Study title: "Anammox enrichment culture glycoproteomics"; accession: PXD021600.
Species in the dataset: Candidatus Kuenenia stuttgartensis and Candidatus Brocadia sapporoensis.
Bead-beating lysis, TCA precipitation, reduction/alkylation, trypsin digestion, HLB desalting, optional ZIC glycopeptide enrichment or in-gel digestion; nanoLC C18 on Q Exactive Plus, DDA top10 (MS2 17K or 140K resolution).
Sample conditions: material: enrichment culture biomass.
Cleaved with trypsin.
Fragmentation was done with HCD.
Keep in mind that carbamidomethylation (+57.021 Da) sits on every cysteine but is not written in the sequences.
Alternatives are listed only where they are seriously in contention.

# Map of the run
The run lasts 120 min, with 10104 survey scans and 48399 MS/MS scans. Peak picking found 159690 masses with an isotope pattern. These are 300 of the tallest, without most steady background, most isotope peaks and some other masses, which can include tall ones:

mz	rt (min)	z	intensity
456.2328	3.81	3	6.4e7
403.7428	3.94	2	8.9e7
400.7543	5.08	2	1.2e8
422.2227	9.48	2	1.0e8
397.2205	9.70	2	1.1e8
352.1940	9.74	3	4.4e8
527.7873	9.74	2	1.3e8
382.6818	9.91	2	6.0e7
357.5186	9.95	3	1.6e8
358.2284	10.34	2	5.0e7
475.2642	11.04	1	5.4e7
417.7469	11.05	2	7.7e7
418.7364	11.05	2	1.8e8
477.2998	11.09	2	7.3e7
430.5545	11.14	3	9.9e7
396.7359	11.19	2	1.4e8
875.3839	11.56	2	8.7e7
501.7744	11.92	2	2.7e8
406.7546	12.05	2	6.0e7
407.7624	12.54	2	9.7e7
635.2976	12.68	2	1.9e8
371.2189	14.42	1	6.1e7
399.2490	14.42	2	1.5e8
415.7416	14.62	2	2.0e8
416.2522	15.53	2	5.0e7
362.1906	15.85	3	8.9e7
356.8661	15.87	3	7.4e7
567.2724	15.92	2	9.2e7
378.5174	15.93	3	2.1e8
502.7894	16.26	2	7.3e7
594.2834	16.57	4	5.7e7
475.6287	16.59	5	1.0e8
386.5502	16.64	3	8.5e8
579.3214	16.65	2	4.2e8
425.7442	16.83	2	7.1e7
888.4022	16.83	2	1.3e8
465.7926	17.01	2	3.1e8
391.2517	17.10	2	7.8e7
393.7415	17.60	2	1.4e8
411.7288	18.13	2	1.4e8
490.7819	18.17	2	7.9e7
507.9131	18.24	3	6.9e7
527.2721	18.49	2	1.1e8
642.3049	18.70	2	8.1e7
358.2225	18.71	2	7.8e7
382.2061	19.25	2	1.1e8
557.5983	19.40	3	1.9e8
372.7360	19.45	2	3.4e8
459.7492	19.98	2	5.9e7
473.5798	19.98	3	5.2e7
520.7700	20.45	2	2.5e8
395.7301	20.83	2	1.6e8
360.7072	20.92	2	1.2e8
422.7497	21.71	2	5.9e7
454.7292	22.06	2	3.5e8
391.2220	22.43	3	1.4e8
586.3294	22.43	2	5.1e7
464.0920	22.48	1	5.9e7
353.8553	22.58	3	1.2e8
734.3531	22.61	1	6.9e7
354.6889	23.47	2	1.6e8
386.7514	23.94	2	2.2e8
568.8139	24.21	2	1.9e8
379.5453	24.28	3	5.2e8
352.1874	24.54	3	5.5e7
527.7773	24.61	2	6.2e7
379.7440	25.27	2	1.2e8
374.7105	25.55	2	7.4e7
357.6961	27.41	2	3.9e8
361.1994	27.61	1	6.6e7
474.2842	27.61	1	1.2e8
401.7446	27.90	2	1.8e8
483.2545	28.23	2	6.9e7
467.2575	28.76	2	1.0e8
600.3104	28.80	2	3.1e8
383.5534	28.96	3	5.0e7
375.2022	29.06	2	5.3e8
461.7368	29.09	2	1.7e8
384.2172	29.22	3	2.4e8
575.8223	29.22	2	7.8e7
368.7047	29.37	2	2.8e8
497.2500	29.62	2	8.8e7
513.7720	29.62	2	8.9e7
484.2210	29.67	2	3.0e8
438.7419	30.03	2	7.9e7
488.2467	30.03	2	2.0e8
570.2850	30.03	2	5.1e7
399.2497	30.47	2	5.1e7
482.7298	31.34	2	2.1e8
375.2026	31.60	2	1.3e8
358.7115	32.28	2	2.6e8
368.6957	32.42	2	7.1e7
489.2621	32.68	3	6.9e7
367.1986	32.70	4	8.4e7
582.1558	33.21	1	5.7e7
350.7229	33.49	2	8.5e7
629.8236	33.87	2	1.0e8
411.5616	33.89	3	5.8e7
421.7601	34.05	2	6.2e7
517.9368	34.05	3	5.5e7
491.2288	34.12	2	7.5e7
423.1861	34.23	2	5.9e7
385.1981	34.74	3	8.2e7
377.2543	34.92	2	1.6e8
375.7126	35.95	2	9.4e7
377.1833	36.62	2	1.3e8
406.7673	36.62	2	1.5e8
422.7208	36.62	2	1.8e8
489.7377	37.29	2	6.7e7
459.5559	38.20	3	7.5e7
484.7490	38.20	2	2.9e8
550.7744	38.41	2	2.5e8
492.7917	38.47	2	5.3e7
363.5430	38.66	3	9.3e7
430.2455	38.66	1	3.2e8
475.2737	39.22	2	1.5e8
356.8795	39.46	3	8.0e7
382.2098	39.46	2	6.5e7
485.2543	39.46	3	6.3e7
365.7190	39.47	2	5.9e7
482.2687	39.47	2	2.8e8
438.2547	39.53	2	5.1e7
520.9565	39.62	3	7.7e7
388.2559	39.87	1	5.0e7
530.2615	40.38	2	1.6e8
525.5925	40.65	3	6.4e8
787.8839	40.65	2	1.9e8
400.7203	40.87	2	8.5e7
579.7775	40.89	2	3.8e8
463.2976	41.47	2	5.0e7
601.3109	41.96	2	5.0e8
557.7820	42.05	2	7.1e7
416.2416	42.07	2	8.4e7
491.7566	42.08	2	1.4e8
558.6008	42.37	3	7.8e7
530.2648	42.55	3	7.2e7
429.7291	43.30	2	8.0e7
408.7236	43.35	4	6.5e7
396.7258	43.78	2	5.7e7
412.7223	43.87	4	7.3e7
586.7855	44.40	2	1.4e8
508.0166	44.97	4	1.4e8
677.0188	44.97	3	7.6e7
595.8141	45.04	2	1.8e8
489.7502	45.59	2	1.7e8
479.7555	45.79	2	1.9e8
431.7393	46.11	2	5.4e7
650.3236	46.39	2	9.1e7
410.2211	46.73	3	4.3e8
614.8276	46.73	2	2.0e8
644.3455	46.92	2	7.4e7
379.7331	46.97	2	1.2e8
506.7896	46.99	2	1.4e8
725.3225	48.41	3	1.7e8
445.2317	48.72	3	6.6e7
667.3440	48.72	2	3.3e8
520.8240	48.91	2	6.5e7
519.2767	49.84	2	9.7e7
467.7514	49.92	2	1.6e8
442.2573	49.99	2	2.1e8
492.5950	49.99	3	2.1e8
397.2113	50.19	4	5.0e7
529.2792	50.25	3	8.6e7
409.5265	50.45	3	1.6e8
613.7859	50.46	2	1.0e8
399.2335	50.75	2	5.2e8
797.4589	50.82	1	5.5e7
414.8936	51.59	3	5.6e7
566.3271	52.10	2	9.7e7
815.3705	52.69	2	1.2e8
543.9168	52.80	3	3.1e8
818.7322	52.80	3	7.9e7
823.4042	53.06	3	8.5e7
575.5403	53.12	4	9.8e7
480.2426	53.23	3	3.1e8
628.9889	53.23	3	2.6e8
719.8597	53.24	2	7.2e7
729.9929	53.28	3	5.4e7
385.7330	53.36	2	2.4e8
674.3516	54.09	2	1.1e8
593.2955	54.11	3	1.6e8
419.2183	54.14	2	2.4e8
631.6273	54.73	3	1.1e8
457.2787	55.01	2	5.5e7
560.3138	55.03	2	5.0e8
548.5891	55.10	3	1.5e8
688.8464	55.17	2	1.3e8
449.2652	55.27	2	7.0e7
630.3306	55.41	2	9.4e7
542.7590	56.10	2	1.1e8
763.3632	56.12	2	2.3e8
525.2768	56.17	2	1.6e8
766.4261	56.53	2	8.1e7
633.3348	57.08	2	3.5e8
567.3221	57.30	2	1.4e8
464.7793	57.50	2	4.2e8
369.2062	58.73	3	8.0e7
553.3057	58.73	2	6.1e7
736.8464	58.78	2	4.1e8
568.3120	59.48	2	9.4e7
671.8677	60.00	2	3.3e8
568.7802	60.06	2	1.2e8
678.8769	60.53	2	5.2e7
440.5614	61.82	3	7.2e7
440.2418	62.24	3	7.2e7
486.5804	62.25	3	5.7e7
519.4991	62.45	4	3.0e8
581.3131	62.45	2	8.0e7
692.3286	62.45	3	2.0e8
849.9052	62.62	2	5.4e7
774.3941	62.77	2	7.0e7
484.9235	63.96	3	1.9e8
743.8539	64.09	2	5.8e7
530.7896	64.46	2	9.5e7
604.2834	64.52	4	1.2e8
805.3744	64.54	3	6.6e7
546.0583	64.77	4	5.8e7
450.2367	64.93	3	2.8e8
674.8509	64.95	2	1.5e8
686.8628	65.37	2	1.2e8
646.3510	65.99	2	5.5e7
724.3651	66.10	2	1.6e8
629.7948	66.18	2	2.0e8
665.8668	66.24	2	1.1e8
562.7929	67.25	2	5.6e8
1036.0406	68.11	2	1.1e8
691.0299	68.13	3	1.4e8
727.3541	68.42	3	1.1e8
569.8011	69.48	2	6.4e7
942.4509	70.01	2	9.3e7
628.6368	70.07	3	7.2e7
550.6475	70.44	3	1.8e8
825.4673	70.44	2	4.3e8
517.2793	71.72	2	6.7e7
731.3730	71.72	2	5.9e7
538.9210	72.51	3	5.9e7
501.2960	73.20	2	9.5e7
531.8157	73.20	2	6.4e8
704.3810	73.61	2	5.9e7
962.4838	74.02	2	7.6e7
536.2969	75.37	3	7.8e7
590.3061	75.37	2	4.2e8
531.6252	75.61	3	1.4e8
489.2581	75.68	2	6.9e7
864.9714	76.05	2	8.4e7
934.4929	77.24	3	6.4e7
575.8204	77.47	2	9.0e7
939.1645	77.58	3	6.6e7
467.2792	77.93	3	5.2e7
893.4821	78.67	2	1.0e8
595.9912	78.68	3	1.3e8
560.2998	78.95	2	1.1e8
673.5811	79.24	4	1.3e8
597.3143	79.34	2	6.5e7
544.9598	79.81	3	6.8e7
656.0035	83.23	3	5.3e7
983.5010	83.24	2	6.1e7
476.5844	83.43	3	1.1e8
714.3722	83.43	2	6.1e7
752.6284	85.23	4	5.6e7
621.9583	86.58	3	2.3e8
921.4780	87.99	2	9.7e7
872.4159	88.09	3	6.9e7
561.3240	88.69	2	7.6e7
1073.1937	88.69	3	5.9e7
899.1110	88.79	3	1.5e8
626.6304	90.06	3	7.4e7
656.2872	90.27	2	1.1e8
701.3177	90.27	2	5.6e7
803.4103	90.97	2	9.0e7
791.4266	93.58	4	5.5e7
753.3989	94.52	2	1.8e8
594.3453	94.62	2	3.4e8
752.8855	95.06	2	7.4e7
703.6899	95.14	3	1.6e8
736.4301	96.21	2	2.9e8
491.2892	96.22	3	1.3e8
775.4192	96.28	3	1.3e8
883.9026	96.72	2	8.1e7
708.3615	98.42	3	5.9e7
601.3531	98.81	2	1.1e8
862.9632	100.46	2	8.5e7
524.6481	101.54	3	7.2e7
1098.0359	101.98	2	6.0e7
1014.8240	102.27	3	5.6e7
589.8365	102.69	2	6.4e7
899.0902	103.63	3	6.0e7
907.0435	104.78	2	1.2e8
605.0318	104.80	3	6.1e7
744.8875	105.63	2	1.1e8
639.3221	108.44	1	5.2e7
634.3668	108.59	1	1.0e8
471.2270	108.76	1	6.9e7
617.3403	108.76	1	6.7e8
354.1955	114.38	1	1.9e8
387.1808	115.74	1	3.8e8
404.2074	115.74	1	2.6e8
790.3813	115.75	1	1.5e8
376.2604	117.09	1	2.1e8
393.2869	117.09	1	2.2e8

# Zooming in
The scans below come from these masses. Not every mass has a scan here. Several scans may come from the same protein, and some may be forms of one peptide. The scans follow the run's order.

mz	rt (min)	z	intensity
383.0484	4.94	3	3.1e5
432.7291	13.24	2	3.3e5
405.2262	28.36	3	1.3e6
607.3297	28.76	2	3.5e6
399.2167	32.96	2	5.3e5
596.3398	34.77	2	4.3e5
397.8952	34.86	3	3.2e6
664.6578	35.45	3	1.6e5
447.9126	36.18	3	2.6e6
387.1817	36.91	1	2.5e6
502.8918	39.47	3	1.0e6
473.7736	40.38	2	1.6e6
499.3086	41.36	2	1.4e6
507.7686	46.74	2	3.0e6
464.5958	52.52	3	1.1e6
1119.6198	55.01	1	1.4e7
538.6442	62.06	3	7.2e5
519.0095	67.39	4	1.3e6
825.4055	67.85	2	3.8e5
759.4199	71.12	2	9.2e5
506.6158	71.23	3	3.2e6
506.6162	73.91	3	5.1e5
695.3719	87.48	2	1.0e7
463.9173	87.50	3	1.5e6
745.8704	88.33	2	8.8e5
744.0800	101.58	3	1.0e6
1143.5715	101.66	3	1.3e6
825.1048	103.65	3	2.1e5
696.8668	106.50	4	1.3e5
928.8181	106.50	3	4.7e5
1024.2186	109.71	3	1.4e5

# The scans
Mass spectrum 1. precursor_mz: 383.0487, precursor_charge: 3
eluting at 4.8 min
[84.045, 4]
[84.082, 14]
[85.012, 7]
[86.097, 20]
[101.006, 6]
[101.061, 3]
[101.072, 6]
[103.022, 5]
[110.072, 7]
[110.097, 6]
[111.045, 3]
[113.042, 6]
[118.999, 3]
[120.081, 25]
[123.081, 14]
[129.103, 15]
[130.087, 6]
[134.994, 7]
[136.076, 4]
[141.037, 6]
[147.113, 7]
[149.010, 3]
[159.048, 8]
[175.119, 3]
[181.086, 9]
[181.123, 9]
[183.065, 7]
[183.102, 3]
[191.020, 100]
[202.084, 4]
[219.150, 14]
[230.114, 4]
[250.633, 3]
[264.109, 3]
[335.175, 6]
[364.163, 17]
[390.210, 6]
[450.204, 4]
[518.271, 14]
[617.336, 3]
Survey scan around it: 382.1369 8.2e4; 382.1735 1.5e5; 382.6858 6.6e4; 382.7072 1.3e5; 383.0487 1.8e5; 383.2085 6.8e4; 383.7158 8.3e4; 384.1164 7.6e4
Proposed sequence: no reliable match

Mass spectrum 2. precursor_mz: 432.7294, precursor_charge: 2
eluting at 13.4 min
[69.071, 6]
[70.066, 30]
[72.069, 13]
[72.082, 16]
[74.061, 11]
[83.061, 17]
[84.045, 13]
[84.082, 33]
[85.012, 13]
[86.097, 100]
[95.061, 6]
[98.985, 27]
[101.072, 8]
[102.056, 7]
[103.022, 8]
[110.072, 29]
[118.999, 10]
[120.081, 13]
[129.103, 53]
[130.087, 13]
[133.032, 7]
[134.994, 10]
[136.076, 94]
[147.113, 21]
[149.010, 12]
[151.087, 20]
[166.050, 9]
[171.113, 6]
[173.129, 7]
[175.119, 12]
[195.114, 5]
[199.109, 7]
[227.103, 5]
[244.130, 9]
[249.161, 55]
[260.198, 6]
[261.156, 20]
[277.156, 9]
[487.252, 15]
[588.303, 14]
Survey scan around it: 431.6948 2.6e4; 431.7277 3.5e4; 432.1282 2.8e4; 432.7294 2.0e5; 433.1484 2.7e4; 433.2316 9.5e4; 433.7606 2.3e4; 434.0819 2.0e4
Proposed sequence: YITPENK (prob. 0.60)
Ion assignments:
70.066	immonium P
74.061	immonium T
84.045	immonium E-H2O
84.082	immonium K-NH3
86.097	immonium L/I
102.056	immonium E
129.103	y1-H2O
130.087	y1-NH3
136.076	immonium Y
147.113	y1
171.113	internal TP-CO
199.109	internal TP
227.103	internal PE
244.130	y4²⁺
249.161	a2
261.156	y2
277.156	b2
487.252	y4
588.303	y5

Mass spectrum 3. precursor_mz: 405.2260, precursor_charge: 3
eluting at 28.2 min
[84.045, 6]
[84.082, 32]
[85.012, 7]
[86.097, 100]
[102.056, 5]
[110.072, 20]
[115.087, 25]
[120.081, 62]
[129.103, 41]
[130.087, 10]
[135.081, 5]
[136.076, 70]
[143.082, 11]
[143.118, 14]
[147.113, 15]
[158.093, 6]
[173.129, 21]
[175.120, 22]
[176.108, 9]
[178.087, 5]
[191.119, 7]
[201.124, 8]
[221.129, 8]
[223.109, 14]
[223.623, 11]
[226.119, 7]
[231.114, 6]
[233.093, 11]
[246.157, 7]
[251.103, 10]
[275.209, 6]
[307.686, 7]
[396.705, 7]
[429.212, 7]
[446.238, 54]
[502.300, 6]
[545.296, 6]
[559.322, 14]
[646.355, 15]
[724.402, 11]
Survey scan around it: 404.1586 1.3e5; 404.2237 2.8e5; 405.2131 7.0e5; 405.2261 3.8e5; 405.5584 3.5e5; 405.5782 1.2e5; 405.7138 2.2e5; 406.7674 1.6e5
Proposed sequence: AAFTVTAYNKK (prob. 0.90)
Ion assignments:
84.082	immonium K-NH3
115.087	a2
120.081	immonium F
129.103	y1-H2O
130.087	y1-NH3
136.076	immonium Y
143.082	b2
147.113	y1
275.209	y2
724.402	y6

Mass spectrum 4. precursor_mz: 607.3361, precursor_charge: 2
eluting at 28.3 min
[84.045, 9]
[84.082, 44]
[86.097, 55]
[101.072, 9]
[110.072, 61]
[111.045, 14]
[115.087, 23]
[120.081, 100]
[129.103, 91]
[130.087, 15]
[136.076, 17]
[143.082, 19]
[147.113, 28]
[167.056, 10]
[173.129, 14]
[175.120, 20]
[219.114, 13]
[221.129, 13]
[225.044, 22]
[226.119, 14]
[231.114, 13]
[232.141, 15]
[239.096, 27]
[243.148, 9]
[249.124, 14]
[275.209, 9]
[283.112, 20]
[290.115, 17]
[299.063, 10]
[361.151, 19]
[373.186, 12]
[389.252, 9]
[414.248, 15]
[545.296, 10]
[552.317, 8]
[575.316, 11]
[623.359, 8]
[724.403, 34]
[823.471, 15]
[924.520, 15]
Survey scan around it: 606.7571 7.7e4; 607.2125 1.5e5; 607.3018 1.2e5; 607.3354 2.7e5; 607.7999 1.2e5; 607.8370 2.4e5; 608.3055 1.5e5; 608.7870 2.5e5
Same neutral mass as scan 3, in a different charge state and at about the same time. Recurring here: that scan's b2, y1, y2 and y6.
Proposed sequence: AAFTVTAYNKK (prob. 0.99)
Ion assignments:
84.082	immonium K-NH3
115.087	a2
120.081	immonium F
129.103	y1-H2O
130.087	y1-NH3
136.076	immonium Y
143.082	b2
147.113	y1
275.209	y2
373.186	b4-H2O
389.252	y3
552.317	y4
623.359	y5
724.403	y6
823.471	y7
924.520	y8

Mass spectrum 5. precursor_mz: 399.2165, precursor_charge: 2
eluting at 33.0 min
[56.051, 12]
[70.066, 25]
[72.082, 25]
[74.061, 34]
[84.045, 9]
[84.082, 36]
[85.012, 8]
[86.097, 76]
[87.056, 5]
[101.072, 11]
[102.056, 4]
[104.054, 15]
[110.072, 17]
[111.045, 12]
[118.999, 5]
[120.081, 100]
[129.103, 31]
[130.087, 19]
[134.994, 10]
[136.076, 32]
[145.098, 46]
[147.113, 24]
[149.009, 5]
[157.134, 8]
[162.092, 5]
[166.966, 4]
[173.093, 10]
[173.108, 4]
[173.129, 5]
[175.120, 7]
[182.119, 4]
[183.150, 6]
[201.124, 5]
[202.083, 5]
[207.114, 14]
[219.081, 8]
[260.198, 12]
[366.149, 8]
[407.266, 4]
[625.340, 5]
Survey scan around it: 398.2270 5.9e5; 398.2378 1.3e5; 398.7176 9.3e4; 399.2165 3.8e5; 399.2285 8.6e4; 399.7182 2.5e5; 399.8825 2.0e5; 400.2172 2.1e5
Proposed sequence: TASMFLK (prob. 0.90)
Ion assignments:
74.061	a1
84.082	immonium K-NH3
86.097	immonium L/I
104.054	immonium M
120.081	immonium F
129.103	y1-H2O
130.087	y1-NH3
145.098	a2
147.113	y1
173.093	b2
219.081	internal SM
260.198	y2
366.149	internal SMF
407.266	y3
625.340	y5

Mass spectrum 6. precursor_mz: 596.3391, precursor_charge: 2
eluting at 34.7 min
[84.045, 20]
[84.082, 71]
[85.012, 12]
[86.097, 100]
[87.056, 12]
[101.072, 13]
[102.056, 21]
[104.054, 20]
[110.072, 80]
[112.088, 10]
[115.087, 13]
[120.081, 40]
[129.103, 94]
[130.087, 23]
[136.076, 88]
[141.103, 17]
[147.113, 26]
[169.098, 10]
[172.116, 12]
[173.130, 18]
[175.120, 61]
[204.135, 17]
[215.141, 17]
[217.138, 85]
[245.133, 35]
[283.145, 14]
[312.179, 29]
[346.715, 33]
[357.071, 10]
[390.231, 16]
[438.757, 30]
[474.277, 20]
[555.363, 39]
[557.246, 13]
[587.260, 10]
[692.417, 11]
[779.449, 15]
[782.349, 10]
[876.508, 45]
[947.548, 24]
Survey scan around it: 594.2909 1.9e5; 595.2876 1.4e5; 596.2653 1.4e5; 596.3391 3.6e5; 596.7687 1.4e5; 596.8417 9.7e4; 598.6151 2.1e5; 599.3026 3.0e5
Proposed sequence: MIAPSHGPILR (prob. 0.99)
Ion assignments:
86.097	immonium L/I
104.054	immonium M
110.072	immonium H
112.088	immonium R-NH3
141.103	internal AP-CO
169.098	internal AP
175.120	y1
217.138	a2
245.133	b2
346.715	y6²⁺
390.231	y7²⁺
438.757	y8²⁺
474.277	y9²⁺
555.363	y5
692.417	y6
779.449	y7
876.508	y8
947.548	y9

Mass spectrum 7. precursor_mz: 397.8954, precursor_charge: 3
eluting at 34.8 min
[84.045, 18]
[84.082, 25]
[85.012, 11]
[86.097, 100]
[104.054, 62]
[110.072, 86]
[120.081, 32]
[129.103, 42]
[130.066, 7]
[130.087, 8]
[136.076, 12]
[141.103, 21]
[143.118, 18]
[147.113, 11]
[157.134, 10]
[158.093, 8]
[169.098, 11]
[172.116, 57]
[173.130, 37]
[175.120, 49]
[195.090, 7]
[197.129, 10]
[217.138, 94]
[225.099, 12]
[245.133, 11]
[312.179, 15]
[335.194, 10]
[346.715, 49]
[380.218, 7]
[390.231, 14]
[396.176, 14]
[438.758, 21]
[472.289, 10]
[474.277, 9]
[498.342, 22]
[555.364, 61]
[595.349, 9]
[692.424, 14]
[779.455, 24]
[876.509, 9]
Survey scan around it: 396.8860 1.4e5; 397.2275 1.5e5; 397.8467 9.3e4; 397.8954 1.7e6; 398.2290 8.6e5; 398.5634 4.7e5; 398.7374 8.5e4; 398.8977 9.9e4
The same neutral mass as scan 6, at another charge and at about the same time. The peaks in common include that scan's y5, y6, y6²⁺, y7, y7²⁺, y8, y8²⁺ and y9²⁺.
Proposed sequence: MIAPSHGPILR (prob. 0.99)
Ion assignments:
86.097	immonium L/I
104.054	immonium M
110.072	immonium H
141.103	internal AP-CO
158.093	y1-NH3
169.098	internal AP
175.120	y1
195.090	internal HG
217.138	a2
225.099	internal SH
245.133	b2
346.715	y6²⁺
390.231	y7²⁺
438.758	y8²⁺
474.277	y9²⁺
498.342	y4
555.364	y5
692.424	y6
779.455	y7
876.509	y8

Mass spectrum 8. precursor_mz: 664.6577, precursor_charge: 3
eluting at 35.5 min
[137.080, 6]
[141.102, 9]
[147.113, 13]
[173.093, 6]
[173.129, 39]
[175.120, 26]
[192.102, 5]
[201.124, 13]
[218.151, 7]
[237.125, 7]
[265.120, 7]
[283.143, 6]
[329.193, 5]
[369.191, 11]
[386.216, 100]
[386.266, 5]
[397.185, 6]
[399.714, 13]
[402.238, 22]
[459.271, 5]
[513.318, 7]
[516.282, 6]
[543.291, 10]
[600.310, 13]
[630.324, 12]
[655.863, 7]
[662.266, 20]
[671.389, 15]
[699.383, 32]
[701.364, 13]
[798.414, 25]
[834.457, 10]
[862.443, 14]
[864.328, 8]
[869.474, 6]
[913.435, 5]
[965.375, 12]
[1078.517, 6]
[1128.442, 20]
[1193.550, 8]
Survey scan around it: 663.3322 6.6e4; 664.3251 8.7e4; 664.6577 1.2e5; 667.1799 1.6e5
Proposed sequence: ATRVDGVYTDDPANNPSAK via the M+1 peak (prob. 0.99)
Ion assignments:
147.113	y1
173.093	b2
201.124	y2-NH3
218.151	y2
283.143	internal PAN
329.193	b3
397.185	internal PANN
399.714	y8²⁺
402.238	y4
516.282	y5
543.291	b5
600.310	b6
630.324	y6
671.389	a7
699.383	b7
701.364	y7
798.414	y8
862.443	b8
913.435	y9
1078.517	b10
1193.550	b11

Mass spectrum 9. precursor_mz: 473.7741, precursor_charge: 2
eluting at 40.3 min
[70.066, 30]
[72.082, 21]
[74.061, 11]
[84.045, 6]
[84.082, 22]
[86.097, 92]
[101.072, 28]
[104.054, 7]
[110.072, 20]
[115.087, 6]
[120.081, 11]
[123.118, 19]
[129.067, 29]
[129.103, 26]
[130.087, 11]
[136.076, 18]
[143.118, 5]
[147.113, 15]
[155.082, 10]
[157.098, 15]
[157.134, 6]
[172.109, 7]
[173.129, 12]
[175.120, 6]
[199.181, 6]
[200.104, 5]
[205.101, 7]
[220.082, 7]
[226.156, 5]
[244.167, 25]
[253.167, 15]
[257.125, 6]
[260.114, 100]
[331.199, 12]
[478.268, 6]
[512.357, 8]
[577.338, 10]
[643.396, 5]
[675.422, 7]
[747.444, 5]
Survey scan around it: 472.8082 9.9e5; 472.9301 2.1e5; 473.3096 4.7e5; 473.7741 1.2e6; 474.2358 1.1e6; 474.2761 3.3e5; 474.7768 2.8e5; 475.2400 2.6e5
Proposed sequence: GAAGIVFSPK (prob. 0.99)
Ion assignments:
70.066	immonium P
72.082	immonium V
84.082	immonium K-NH3
86.097	immonium L/I
101.072	a2
120.081	immonium F
129.067	b2
129.103	y1-H2O
130.087	y1-NH3
147.113	y1
172.109	a3
200.104	b3
226.156	y2-H2O
244.167	y2
257.125	b4
331.199	y3
478.268	y4
577.338	y5
747.444	y7

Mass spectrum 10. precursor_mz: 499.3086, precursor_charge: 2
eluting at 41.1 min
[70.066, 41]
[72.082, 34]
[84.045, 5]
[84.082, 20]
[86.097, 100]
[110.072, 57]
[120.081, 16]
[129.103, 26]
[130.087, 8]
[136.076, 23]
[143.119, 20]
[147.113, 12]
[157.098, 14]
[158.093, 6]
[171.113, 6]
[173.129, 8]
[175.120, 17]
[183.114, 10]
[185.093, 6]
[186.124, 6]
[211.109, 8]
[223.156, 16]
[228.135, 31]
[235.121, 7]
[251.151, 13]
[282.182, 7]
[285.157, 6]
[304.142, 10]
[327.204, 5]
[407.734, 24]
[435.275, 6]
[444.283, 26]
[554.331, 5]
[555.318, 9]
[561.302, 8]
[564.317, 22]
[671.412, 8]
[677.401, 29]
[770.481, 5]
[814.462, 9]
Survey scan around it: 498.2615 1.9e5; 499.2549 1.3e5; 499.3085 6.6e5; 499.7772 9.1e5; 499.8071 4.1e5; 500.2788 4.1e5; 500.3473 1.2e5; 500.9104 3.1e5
Proposed sequence: LNVVQPSLK (prob. 0.99)
Ion assignments:
70.066	immonium P
72.082	immonium V
84.045	immonium Q-NH3
84.082	immonium K-NH3
86.097	immonium L/I
129.103	y1-H2O
130.087	y1-NH3
147.113	y1
211.109	b2-NH3
228.135	b2
327.204	b3
444.283	y4
554.331	b5
555.318	y5-NH3
671.412	y6
770.481	y7
Probably mixed in: SPHLEIFR/2 at m/z 499.78, with y1 175.120, b2 185.093, y3 435.275, y4 564.317, y5 677.401, y6 814.462

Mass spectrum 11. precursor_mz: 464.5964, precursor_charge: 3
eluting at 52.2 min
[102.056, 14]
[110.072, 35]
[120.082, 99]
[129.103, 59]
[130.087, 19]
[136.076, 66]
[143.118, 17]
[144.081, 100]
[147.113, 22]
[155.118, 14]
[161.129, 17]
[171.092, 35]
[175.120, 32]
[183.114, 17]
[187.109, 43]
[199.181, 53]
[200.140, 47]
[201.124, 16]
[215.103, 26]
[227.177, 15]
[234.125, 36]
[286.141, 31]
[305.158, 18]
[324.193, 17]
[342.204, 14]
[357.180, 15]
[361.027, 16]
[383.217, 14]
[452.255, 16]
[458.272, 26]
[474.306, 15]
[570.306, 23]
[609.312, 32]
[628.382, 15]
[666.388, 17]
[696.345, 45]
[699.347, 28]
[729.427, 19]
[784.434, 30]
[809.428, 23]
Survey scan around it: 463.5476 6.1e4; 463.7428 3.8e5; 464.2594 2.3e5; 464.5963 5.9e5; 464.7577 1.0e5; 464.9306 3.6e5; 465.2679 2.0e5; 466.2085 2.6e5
Proposed sequence: LLDVAAISPEHAR (prob. 0.99)
Ion assignments:
102.056	immonium E
110.072	immonium H
175.120	y1
199.181	a2
227.177	b2
286.141	internal DVA
305.158	y5²⁺
324.193	b3-H2O
342.204	b3
357.180	internal DVAA
383.217	y3
609.312	y5
696.345	y6
809.428	y7

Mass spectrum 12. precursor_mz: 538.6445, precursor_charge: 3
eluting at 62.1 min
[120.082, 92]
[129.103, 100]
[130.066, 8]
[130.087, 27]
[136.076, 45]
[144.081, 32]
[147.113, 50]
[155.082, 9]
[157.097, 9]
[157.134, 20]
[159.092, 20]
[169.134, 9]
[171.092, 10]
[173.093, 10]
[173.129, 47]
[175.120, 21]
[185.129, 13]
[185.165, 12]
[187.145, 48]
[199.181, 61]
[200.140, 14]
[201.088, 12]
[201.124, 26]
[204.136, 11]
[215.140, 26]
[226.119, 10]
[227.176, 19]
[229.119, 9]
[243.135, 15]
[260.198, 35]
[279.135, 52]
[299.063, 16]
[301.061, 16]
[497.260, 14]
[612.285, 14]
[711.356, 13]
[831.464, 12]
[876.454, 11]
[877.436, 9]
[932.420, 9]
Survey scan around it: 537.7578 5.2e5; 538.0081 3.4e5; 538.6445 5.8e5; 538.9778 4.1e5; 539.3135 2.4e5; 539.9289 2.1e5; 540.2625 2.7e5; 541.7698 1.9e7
Proposed sequence: ILEALDKTNQLDIK (prob. 0.85)
Ion assignments:
129.103	y1-H2O
130.087	y1-NH3
147.113	y1
199.181	a2
227.176	b2
260.198	y2
831.464	y7

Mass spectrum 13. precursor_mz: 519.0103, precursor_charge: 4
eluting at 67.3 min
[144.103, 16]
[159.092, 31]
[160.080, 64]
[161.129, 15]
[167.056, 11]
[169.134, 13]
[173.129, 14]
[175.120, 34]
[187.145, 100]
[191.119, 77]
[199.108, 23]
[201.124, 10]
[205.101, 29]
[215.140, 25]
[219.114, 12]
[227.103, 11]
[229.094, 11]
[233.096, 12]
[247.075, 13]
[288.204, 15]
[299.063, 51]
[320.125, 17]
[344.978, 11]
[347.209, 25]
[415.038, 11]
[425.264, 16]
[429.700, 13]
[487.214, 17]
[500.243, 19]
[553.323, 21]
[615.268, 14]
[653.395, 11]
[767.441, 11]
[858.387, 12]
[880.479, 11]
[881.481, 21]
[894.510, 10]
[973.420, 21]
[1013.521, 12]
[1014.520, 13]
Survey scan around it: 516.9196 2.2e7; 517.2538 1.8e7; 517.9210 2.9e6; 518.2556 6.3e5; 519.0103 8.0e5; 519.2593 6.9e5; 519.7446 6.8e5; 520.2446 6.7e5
Proposed sequence: TLIDTIN(+0.98)NTVNEKDMHGR via the M+1 peak (prob. 0.15); TLIDTINN(+0.98)TVNEKDMHGR via the M+1 peak (prob. 0.15); TLIDTINNTVN(+0.98)EKDMHGR via the M+1 peak (prob. 0.10)
Ion assignments for the first candidate:
175.120	y1
187.145	a2
215.140	b2
487.214	internal NEKD
500.243	y4
615.268	y5

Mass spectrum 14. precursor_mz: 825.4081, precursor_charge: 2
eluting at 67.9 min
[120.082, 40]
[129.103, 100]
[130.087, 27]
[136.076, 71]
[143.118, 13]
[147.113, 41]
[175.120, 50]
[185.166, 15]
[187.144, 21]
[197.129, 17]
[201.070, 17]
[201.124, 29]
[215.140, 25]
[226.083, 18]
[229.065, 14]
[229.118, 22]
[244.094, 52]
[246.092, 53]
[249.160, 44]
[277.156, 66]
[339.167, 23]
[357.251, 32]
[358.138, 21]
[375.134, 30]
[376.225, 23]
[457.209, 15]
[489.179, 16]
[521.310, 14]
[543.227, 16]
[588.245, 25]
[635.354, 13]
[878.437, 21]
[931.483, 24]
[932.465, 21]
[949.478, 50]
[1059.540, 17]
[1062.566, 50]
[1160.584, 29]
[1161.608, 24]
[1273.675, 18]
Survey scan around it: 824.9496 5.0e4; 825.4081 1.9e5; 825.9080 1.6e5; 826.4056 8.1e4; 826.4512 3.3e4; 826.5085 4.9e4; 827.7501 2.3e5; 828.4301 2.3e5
Proposed sequence: MNENVIANENNFLK (prob. 0.99)
Ion assignments:
120.082	immonium F
129.103	y1-H2O
130.087	y1-NH3
147.113	y1
229.065	b2-NH3
246.092	b2
358.138	internal NEN
375.134	b3
457.209	internal NENV
489.179	b4
521.310	y4
588.245	b5
635.354	y5
878.437	y7
932.465	y8-NH3
949.478	y8
1062.566	y9

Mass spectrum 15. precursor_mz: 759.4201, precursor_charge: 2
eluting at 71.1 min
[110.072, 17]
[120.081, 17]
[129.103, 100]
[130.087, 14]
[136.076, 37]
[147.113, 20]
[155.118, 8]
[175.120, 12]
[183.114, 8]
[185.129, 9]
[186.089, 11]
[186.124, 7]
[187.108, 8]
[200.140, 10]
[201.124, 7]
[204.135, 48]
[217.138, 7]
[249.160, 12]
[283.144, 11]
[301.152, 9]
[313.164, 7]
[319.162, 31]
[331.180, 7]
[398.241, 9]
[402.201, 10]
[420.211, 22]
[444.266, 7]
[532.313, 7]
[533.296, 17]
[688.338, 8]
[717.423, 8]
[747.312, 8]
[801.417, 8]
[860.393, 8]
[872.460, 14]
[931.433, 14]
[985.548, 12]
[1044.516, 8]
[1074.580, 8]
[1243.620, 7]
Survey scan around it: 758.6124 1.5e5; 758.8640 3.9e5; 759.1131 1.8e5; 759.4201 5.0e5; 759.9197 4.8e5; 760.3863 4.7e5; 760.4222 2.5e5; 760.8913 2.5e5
Proposed sequence: not identified

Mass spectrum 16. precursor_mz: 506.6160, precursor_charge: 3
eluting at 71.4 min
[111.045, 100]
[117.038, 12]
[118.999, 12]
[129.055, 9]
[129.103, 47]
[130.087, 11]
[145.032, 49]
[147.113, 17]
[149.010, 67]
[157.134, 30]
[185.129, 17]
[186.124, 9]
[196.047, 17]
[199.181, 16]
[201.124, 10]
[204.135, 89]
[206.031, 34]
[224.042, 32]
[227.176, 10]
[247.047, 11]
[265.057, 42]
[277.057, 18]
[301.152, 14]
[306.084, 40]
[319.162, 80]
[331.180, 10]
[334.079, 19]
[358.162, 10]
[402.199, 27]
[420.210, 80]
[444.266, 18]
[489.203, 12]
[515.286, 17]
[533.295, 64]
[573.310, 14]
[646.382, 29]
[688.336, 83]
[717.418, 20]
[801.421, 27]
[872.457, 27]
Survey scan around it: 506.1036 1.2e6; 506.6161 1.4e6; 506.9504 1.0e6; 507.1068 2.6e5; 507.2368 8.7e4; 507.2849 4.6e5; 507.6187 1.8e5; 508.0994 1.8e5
Proposed sequence: unassigned

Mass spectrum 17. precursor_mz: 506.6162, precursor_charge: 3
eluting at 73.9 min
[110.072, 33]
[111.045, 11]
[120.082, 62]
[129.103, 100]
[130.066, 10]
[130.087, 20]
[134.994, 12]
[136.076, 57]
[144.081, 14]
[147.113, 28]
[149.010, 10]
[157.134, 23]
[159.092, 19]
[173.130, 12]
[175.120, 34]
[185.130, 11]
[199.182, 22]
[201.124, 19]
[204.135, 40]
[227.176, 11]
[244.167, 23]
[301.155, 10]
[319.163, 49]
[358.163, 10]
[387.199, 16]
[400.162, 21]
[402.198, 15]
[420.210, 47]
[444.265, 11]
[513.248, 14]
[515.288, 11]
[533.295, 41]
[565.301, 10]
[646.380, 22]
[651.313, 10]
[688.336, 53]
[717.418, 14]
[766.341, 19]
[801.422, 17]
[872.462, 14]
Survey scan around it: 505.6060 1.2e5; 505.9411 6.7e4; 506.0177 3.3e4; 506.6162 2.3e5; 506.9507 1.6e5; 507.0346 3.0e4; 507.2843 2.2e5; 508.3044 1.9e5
Proposed sequence: no confident match

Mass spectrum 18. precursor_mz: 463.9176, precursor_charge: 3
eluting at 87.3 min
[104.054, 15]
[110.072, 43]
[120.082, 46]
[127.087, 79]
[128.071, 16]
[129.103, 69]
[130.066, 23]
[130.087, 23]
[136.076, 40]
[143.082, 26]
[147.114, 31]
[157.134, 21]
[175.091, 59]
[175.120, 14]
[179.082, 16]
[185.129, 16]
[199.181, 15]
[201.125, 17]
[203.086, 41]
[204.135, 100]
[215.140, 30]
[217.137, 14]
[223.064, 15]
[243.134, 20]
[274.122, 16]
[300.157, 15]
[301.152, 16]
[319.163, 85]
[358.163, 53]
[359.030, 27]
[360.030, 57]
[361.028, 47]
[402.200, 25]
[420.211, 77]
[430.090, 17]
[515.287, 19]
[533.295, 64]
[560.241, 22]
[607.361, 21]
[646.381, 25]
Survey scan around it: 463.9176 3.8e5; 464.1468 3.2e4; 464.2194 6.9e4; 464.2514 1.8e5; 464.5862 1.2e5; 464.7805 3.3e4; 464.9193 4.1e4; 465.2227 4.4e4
Proposed sequence: not identified

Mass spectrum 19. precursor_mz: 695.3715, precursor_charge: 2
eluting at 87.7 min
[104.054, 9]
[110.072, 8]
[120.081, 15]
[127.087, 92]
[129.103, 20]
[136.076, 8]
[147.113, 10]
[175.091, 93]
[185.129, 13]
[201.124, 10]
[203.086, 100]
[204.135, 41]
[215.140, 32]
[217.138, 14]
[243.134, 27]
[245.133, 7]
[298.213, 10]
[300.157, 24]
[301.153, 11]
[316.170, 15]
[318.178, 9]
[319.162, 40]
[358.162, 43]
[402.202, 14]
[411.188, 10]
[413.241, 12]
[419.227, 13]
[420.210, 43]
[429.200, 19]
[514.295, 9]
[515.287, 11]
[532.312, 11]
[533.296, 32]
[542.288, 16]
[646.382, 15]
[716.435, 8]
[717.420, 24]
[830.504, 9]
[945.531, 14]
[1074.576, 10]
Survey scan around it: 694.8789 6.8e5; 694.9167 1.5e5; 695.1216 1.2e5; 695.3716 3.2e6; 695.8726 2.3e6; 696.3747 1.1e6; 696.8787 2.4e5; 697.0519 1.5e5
Proposed sequence: none found

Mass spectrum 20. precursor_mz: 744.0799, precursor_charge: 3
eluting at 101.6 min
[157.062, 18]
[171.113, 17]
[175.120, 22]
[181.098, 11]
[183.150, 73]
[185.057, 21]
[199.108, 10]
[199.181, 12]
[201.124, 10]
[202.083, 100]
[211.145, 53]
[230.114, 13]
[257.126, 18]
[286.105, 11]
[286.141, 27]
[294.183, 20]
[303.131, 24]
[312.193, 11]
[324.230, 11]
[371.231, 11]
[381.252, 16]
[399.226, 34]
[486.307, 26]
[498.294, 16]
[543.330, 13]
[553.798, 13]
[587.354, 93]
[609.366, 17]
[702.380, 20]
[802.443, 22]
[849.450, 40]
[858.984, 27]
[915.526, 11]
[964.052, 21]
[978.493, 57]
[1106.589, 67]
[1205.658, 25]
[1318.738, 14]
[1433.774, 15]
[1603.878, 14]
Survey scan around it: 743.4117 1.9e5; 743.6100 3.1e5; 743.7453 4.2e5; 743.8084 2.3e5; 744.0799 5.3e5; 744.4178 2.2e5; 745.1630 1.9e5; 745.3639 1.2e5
Proposed sequence: SDTPIIGLDLVKEFDTPTLR (prob. 0.90)
Ion assignments:
171.113	internal IG
175.120	y1
181.098	internal TP-H2O
183.150	internal PI-CO
185.057	b2-H2O
199.108	internal TP
211.145	internal PI
286.105	b3-H2O
286.141	internal GLD
294.183	y5²⁺
312.193	internal TPI
324.230	internal PII
381.252	internal PIIG
399.226	internal IGLD
486.307	y4
553.798	y9²⁺
587.354	y5
609.366	internal PIIGLD
702.380	y6
802.443	y14²⁺
849.450	y7
858.984	y15²⁺
915.526	y16²⁺
964.052	y17²⁺
978.493	y8
1106.589	y9
1205.658	y10
1318.738	y11
1433.774	y12
1603.878	y14

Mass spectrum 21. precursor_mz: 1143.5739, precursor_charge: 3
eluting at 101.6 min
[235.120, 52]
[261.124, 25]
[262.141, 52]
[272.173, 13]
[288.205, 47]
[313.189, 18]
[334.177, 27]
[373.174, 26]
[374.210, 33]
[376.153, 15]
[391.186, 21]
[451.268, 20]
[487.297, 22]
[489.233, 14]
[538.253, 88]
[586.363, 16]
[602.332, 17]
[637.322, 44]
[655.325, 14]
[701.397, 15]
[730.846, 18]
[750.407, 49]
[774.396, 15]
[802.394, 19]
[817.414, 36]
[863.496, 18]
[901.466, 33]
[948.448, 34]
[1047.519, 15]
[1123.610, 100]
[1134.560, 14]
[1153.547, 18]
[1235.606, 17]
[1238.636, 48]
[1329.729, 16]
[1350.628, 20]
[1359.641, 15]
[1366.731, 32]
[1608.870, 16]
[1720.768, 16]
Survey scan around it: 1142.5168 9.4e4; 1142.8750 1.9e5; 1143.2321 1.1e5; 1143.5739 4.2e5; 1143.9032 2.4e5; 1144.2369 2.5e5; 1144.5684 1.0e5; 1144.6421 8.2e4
Proposed sequence: GYLSPHFVTNQDTMEVELKDPYILVFEDK via the M+1 peak (prob. 0.90)
Ion assignments:
235.120	internal PH
261.124	internal PY
262.141	y2
334.177	b3
373.174	y3-H2O
374.210	internal PYI
376.153	internal DPY
391.186	y3
487.297	internal PYIL
489.233	internal DPYI
538.253	y4
586.363	internal PYILV
637.322	y5
655.325	b6
730.846	b13²⁺
750.407	y6
774.396	a7
802.394	b7
863.496	y7
901.466	b8
1123.610	y9
1238.636	y10
1359.641	b12
1366.731	y11
1608.870	y13
1720.768	b15

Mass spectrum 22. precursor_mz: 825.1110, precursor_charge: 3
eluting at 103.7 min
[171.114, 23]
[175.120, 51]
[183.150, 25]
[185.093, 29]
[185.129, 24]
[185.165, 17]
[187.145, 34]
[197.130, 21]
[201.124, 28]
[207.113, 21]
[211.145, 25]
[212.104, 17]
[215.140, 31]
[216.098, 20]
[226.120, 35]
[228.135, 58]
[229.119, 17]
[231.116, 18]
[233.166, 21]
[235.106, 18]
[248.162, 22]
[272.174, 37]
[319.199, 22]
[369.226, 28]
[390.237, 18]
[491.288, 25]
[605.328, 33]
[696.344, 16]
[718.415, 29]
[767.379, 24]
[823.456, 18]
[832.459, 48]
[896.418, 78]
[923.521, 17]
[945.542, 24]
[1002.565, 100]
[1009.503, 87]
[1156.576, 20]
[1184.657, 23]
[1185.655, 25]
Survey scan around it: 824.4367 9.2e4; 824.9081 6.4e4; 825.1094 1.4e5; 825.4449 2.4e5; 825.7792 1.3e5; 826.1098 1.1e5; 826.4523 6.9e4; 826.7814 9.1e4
Proposed sequence: KFEGYAAEIFTTLGLNLNTAATK (prob. 0.99)
Ion assignments:
171.114	internal LG
187.145	internal TL-CO
197.130	internal TL-H2O
215.140	internal TL
216.098	internal NT
228.135	internal LN
248.162	y2
319.199	y3
390.237	y4
491.288	y5
605.328	y6
696.344	b6
718.415	y7
767.379	b7
832.459	y8
896.418	b8
945.542	y9
1002.565	y10
1009.503	b9
1156.576	b10

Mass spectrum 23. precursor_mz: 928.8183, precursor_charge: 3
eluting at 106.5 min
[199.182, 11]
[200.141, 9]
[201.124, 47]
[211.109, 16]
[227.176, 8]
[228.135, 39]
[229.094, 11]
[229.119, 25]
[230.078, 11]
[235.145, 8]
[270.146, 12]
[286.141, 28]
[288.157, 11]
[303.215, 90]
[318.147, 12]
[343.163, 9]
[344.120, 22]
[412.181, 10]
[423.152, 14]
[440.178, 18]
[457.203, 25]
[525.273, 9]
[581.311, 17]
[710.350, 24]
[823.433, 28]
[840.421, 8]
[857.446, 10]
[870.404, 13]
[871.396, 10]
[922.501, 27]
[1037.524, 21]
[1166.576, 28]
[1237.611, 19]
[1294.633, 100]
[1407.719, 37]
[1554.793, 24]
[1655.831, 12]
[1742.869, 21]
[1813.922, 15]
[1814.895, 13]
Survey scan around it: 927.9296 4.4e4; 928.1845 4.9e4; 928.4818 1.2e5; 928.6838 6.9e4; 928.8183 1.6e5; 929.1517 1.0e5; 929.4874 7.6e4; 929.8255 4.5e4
Proposed sequence: LNNDLSSLLASTFLGAEDVIEYDKR via the M+1 peak (prob. 0.98)
Ion assignments:
199.182	internal LL-CO
200.141	a2
201.124	internal LS
211.109	b2-NH3
227.176	internal LL
228.135	b2
229.094	internal NN
229.119	internal DL
230.078	internal ND
270.146	internal LSS-H2O
288.157	internal LSS
303.215	y2
343.163	internal NDL
344.120	internal NND
440.178	b4-NH3
457.203	b4
581.311	y4
710.350	y5
823.433	y6
840.421	b8-NH3
857.446	b8
922.501	y7
1037.524	y8
1166.576	y9
1237.611	y10
1294.633	y11
1407.719	y12
1554.793	y13
1655.831	y14
1742.869	y15
1813.922	y16

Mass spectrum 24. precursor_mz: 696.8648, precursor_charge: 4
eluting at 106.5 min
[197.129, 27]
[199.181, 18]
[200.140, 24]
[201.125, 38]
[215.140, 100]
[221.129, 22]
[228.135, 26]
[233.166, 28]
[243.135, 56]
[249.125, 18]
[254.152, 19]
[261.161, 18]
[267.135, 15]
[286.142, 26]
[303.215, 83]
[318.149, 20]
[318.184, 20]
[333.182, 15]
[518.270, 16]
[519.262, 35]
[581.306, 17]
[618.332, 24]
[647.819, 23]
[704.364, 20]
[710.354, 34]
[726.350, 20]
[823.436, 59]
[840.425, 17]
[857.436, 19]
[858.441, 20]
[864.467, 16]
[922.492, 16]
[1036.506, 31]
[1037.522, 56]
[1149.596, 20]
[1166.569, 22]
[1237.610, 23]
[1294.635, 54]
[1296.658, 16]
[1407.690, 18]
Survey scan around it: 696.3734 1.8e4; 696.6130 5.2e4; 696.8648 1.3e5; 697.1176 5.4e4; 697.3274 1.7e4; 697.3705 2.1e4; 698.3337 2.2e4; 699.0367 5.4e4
Proposed sequence: LNNDLSSLLASTFLGAEDVIEYDKR via the M+1 peak (prob. 0.99)
Ion assignments:
200.140	a2
201.125	internal LS
215.140	internal IE-CO
221.129	internal TF-CO
228.135	b2
233.166	internal FL-CO
243.135	internal IE
249.125	internal TF
261.161	internal FL
303.215	y2
318.184	internal FLG
519.262	y8²⁺
581.306	y4
647.819	y11²⁺
704.364	y12²⁺
710.354	y5
726.350	b7-H2O
823.436	y6
840.425	b8-NH3
857.436	b8
858.441	b8 isotope
922.492	y7
1037.522	y8
1166.569	y9
1237.610	y10
1294.635	y11
1296.658	b24-NH3²⁺
1407.690	y12

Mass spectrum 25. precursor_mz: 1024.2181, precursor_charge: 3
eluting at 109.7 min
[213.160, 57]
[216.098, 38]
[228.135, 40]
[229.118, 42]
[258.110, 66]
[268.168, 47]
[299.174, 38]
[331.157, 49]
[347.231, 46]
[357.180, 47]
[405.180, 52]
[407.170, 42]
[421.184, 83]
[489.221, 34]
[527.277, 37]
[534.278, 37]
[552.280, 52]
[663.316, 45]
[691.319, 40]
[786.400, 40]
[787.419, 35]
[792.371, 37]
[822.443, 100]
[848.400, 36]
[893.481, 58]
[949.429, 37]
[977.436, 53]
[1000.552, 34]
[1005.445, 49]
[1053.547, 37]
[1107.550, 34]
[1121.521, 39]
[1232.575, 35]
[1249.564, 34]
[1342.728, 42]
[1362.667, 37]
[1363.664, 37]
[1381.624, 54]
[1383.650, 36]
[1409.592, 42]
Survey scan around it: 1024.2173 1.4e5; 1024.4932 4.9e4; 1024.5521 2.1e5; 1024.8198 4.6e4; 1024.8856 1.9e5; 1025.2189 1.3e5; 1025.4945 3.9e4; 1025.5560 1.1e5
Proposed sequence: IVADQAGMIATILNALLLQDTLEECNIK (prob. 0.90)
Ion assignments:
213.160	b2
299.174	internal LNA
357.180	internal LQD
527.277	b5
534.278	y4
663.316	y5
786.400	y13-NH3²⁺
792.371	y6
1000.552	y17²⁺
1053.547	b11-H2O
1121.521	y9
1232.575	y10-NH3
1249.564	y10
1362.667	y11
1363.664	y11 isotope

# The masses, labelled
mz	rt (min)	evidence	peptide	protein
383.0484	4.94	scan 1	unlabelled	-
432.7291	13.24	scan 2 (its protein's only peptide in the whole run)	YITPENK (uncertain)	ccoN, if the peptide is right (rests on one peptide)
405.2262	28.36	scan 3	AAFTVTAYNKK	flu
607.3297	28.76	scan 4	AAFTVTAYNKK	flu
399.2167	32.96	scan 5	TASMFLK	fprA
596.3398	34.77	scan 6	MIAPSHGPILR	fprA
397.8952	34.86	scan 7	MIAPSHGPILR	fprA
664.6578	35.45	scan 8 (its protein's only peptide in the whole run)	ATRVDGVYTDDPANNPSAK via the M+1 peak	pyrH (rests on one peptide)
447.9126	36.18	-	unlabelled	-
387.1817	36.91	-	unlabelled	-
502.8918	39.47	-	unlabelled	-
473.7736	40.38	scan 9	GAAGIVFSPK	flu
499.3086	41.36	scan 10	LNVVQPSLK	fprA
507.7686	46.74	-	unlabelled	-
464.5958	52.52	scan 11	LLDVAAISPEHAR	fprA
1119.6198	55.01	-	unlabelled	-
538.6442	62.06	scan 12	ILEALDKTNQLDIK	fprA
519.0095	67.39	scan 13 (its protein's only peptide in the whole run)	TLIDTIN(+0.98)NTVNEKDMHGR via the M+1 peak (only a guess)	Heme transporter CcmC (A0A1V6LWN1), if the peptide is right (rests on one peptide)
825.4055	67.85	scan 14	MNENVIANENNFLK	folE
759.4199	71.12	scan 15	unlabelled	-
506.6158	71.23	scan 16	unlabelled	-
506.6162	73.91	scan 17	unlabelled	-
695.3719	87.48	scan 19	unlabelled	-
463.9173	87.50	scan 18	unlabelled	-
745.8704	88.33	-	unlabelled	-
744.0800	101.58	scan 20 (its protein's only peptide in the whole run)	SDTPIIGLDLVKEFDTPTLR	Heme transporter CcmC (A0A1V6LWN1) (rests on one peptide)
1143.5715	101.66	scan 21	GYLSPHFVTNQDTMEVELKDPYILVFEDK via the M+1 peak	Chaperonin GroEL (A0A2C9CFG1)
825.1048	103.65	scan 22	KFEGYAAEIFTTLGLNLNTAATK	folE
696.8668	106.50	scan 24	LNNDLSSLLASTFLGAEDVIEYDKR via the M+1 peak	flu
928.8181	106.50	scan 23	LNNDLSSLLASTFLGAEDVIEYDKR via the M+1 peak	flu
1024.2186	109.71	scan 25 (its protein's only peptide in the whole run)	IVADQAGMIATILNALLLQDTLEECNIK	pyrH (rests on one peptide)

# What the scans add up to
- Scans 3, 4, 9, 23 and 24: 3 peptides of Putative cell surface glycoprotein (S-layer protein) (flu, Q1Q7D5, Kuenenia stuttgartiensis). These scans cover residues 705-729 and 1059-1079 of its 1092 residues.
- Scans 5, 6, 7, 10, 11 and 12: 5 peptides of Flavo-diiron protein FprA1 (fprA, Q1Q106, Kuenenia stuttgartiensis). These scans cover residues 105-111, 202-226, 282-294 and 360-368 of its 395 residues.
- Scans 8 and 25: 2 peptides of Uridylate kinase (pyrH, Q1Q2J3, Kuenenia stuttgartiensis). These scans cover residues 80-107 and 170-188 of its 247 residues.
- Scans 14 and 22: 2 peptides of GTP cyclohydrolase I (folE, Q1Q0A8, Kuenenia stuttgartiensis). These scans cover residues 1-14 and 27-49 of its 212 residues.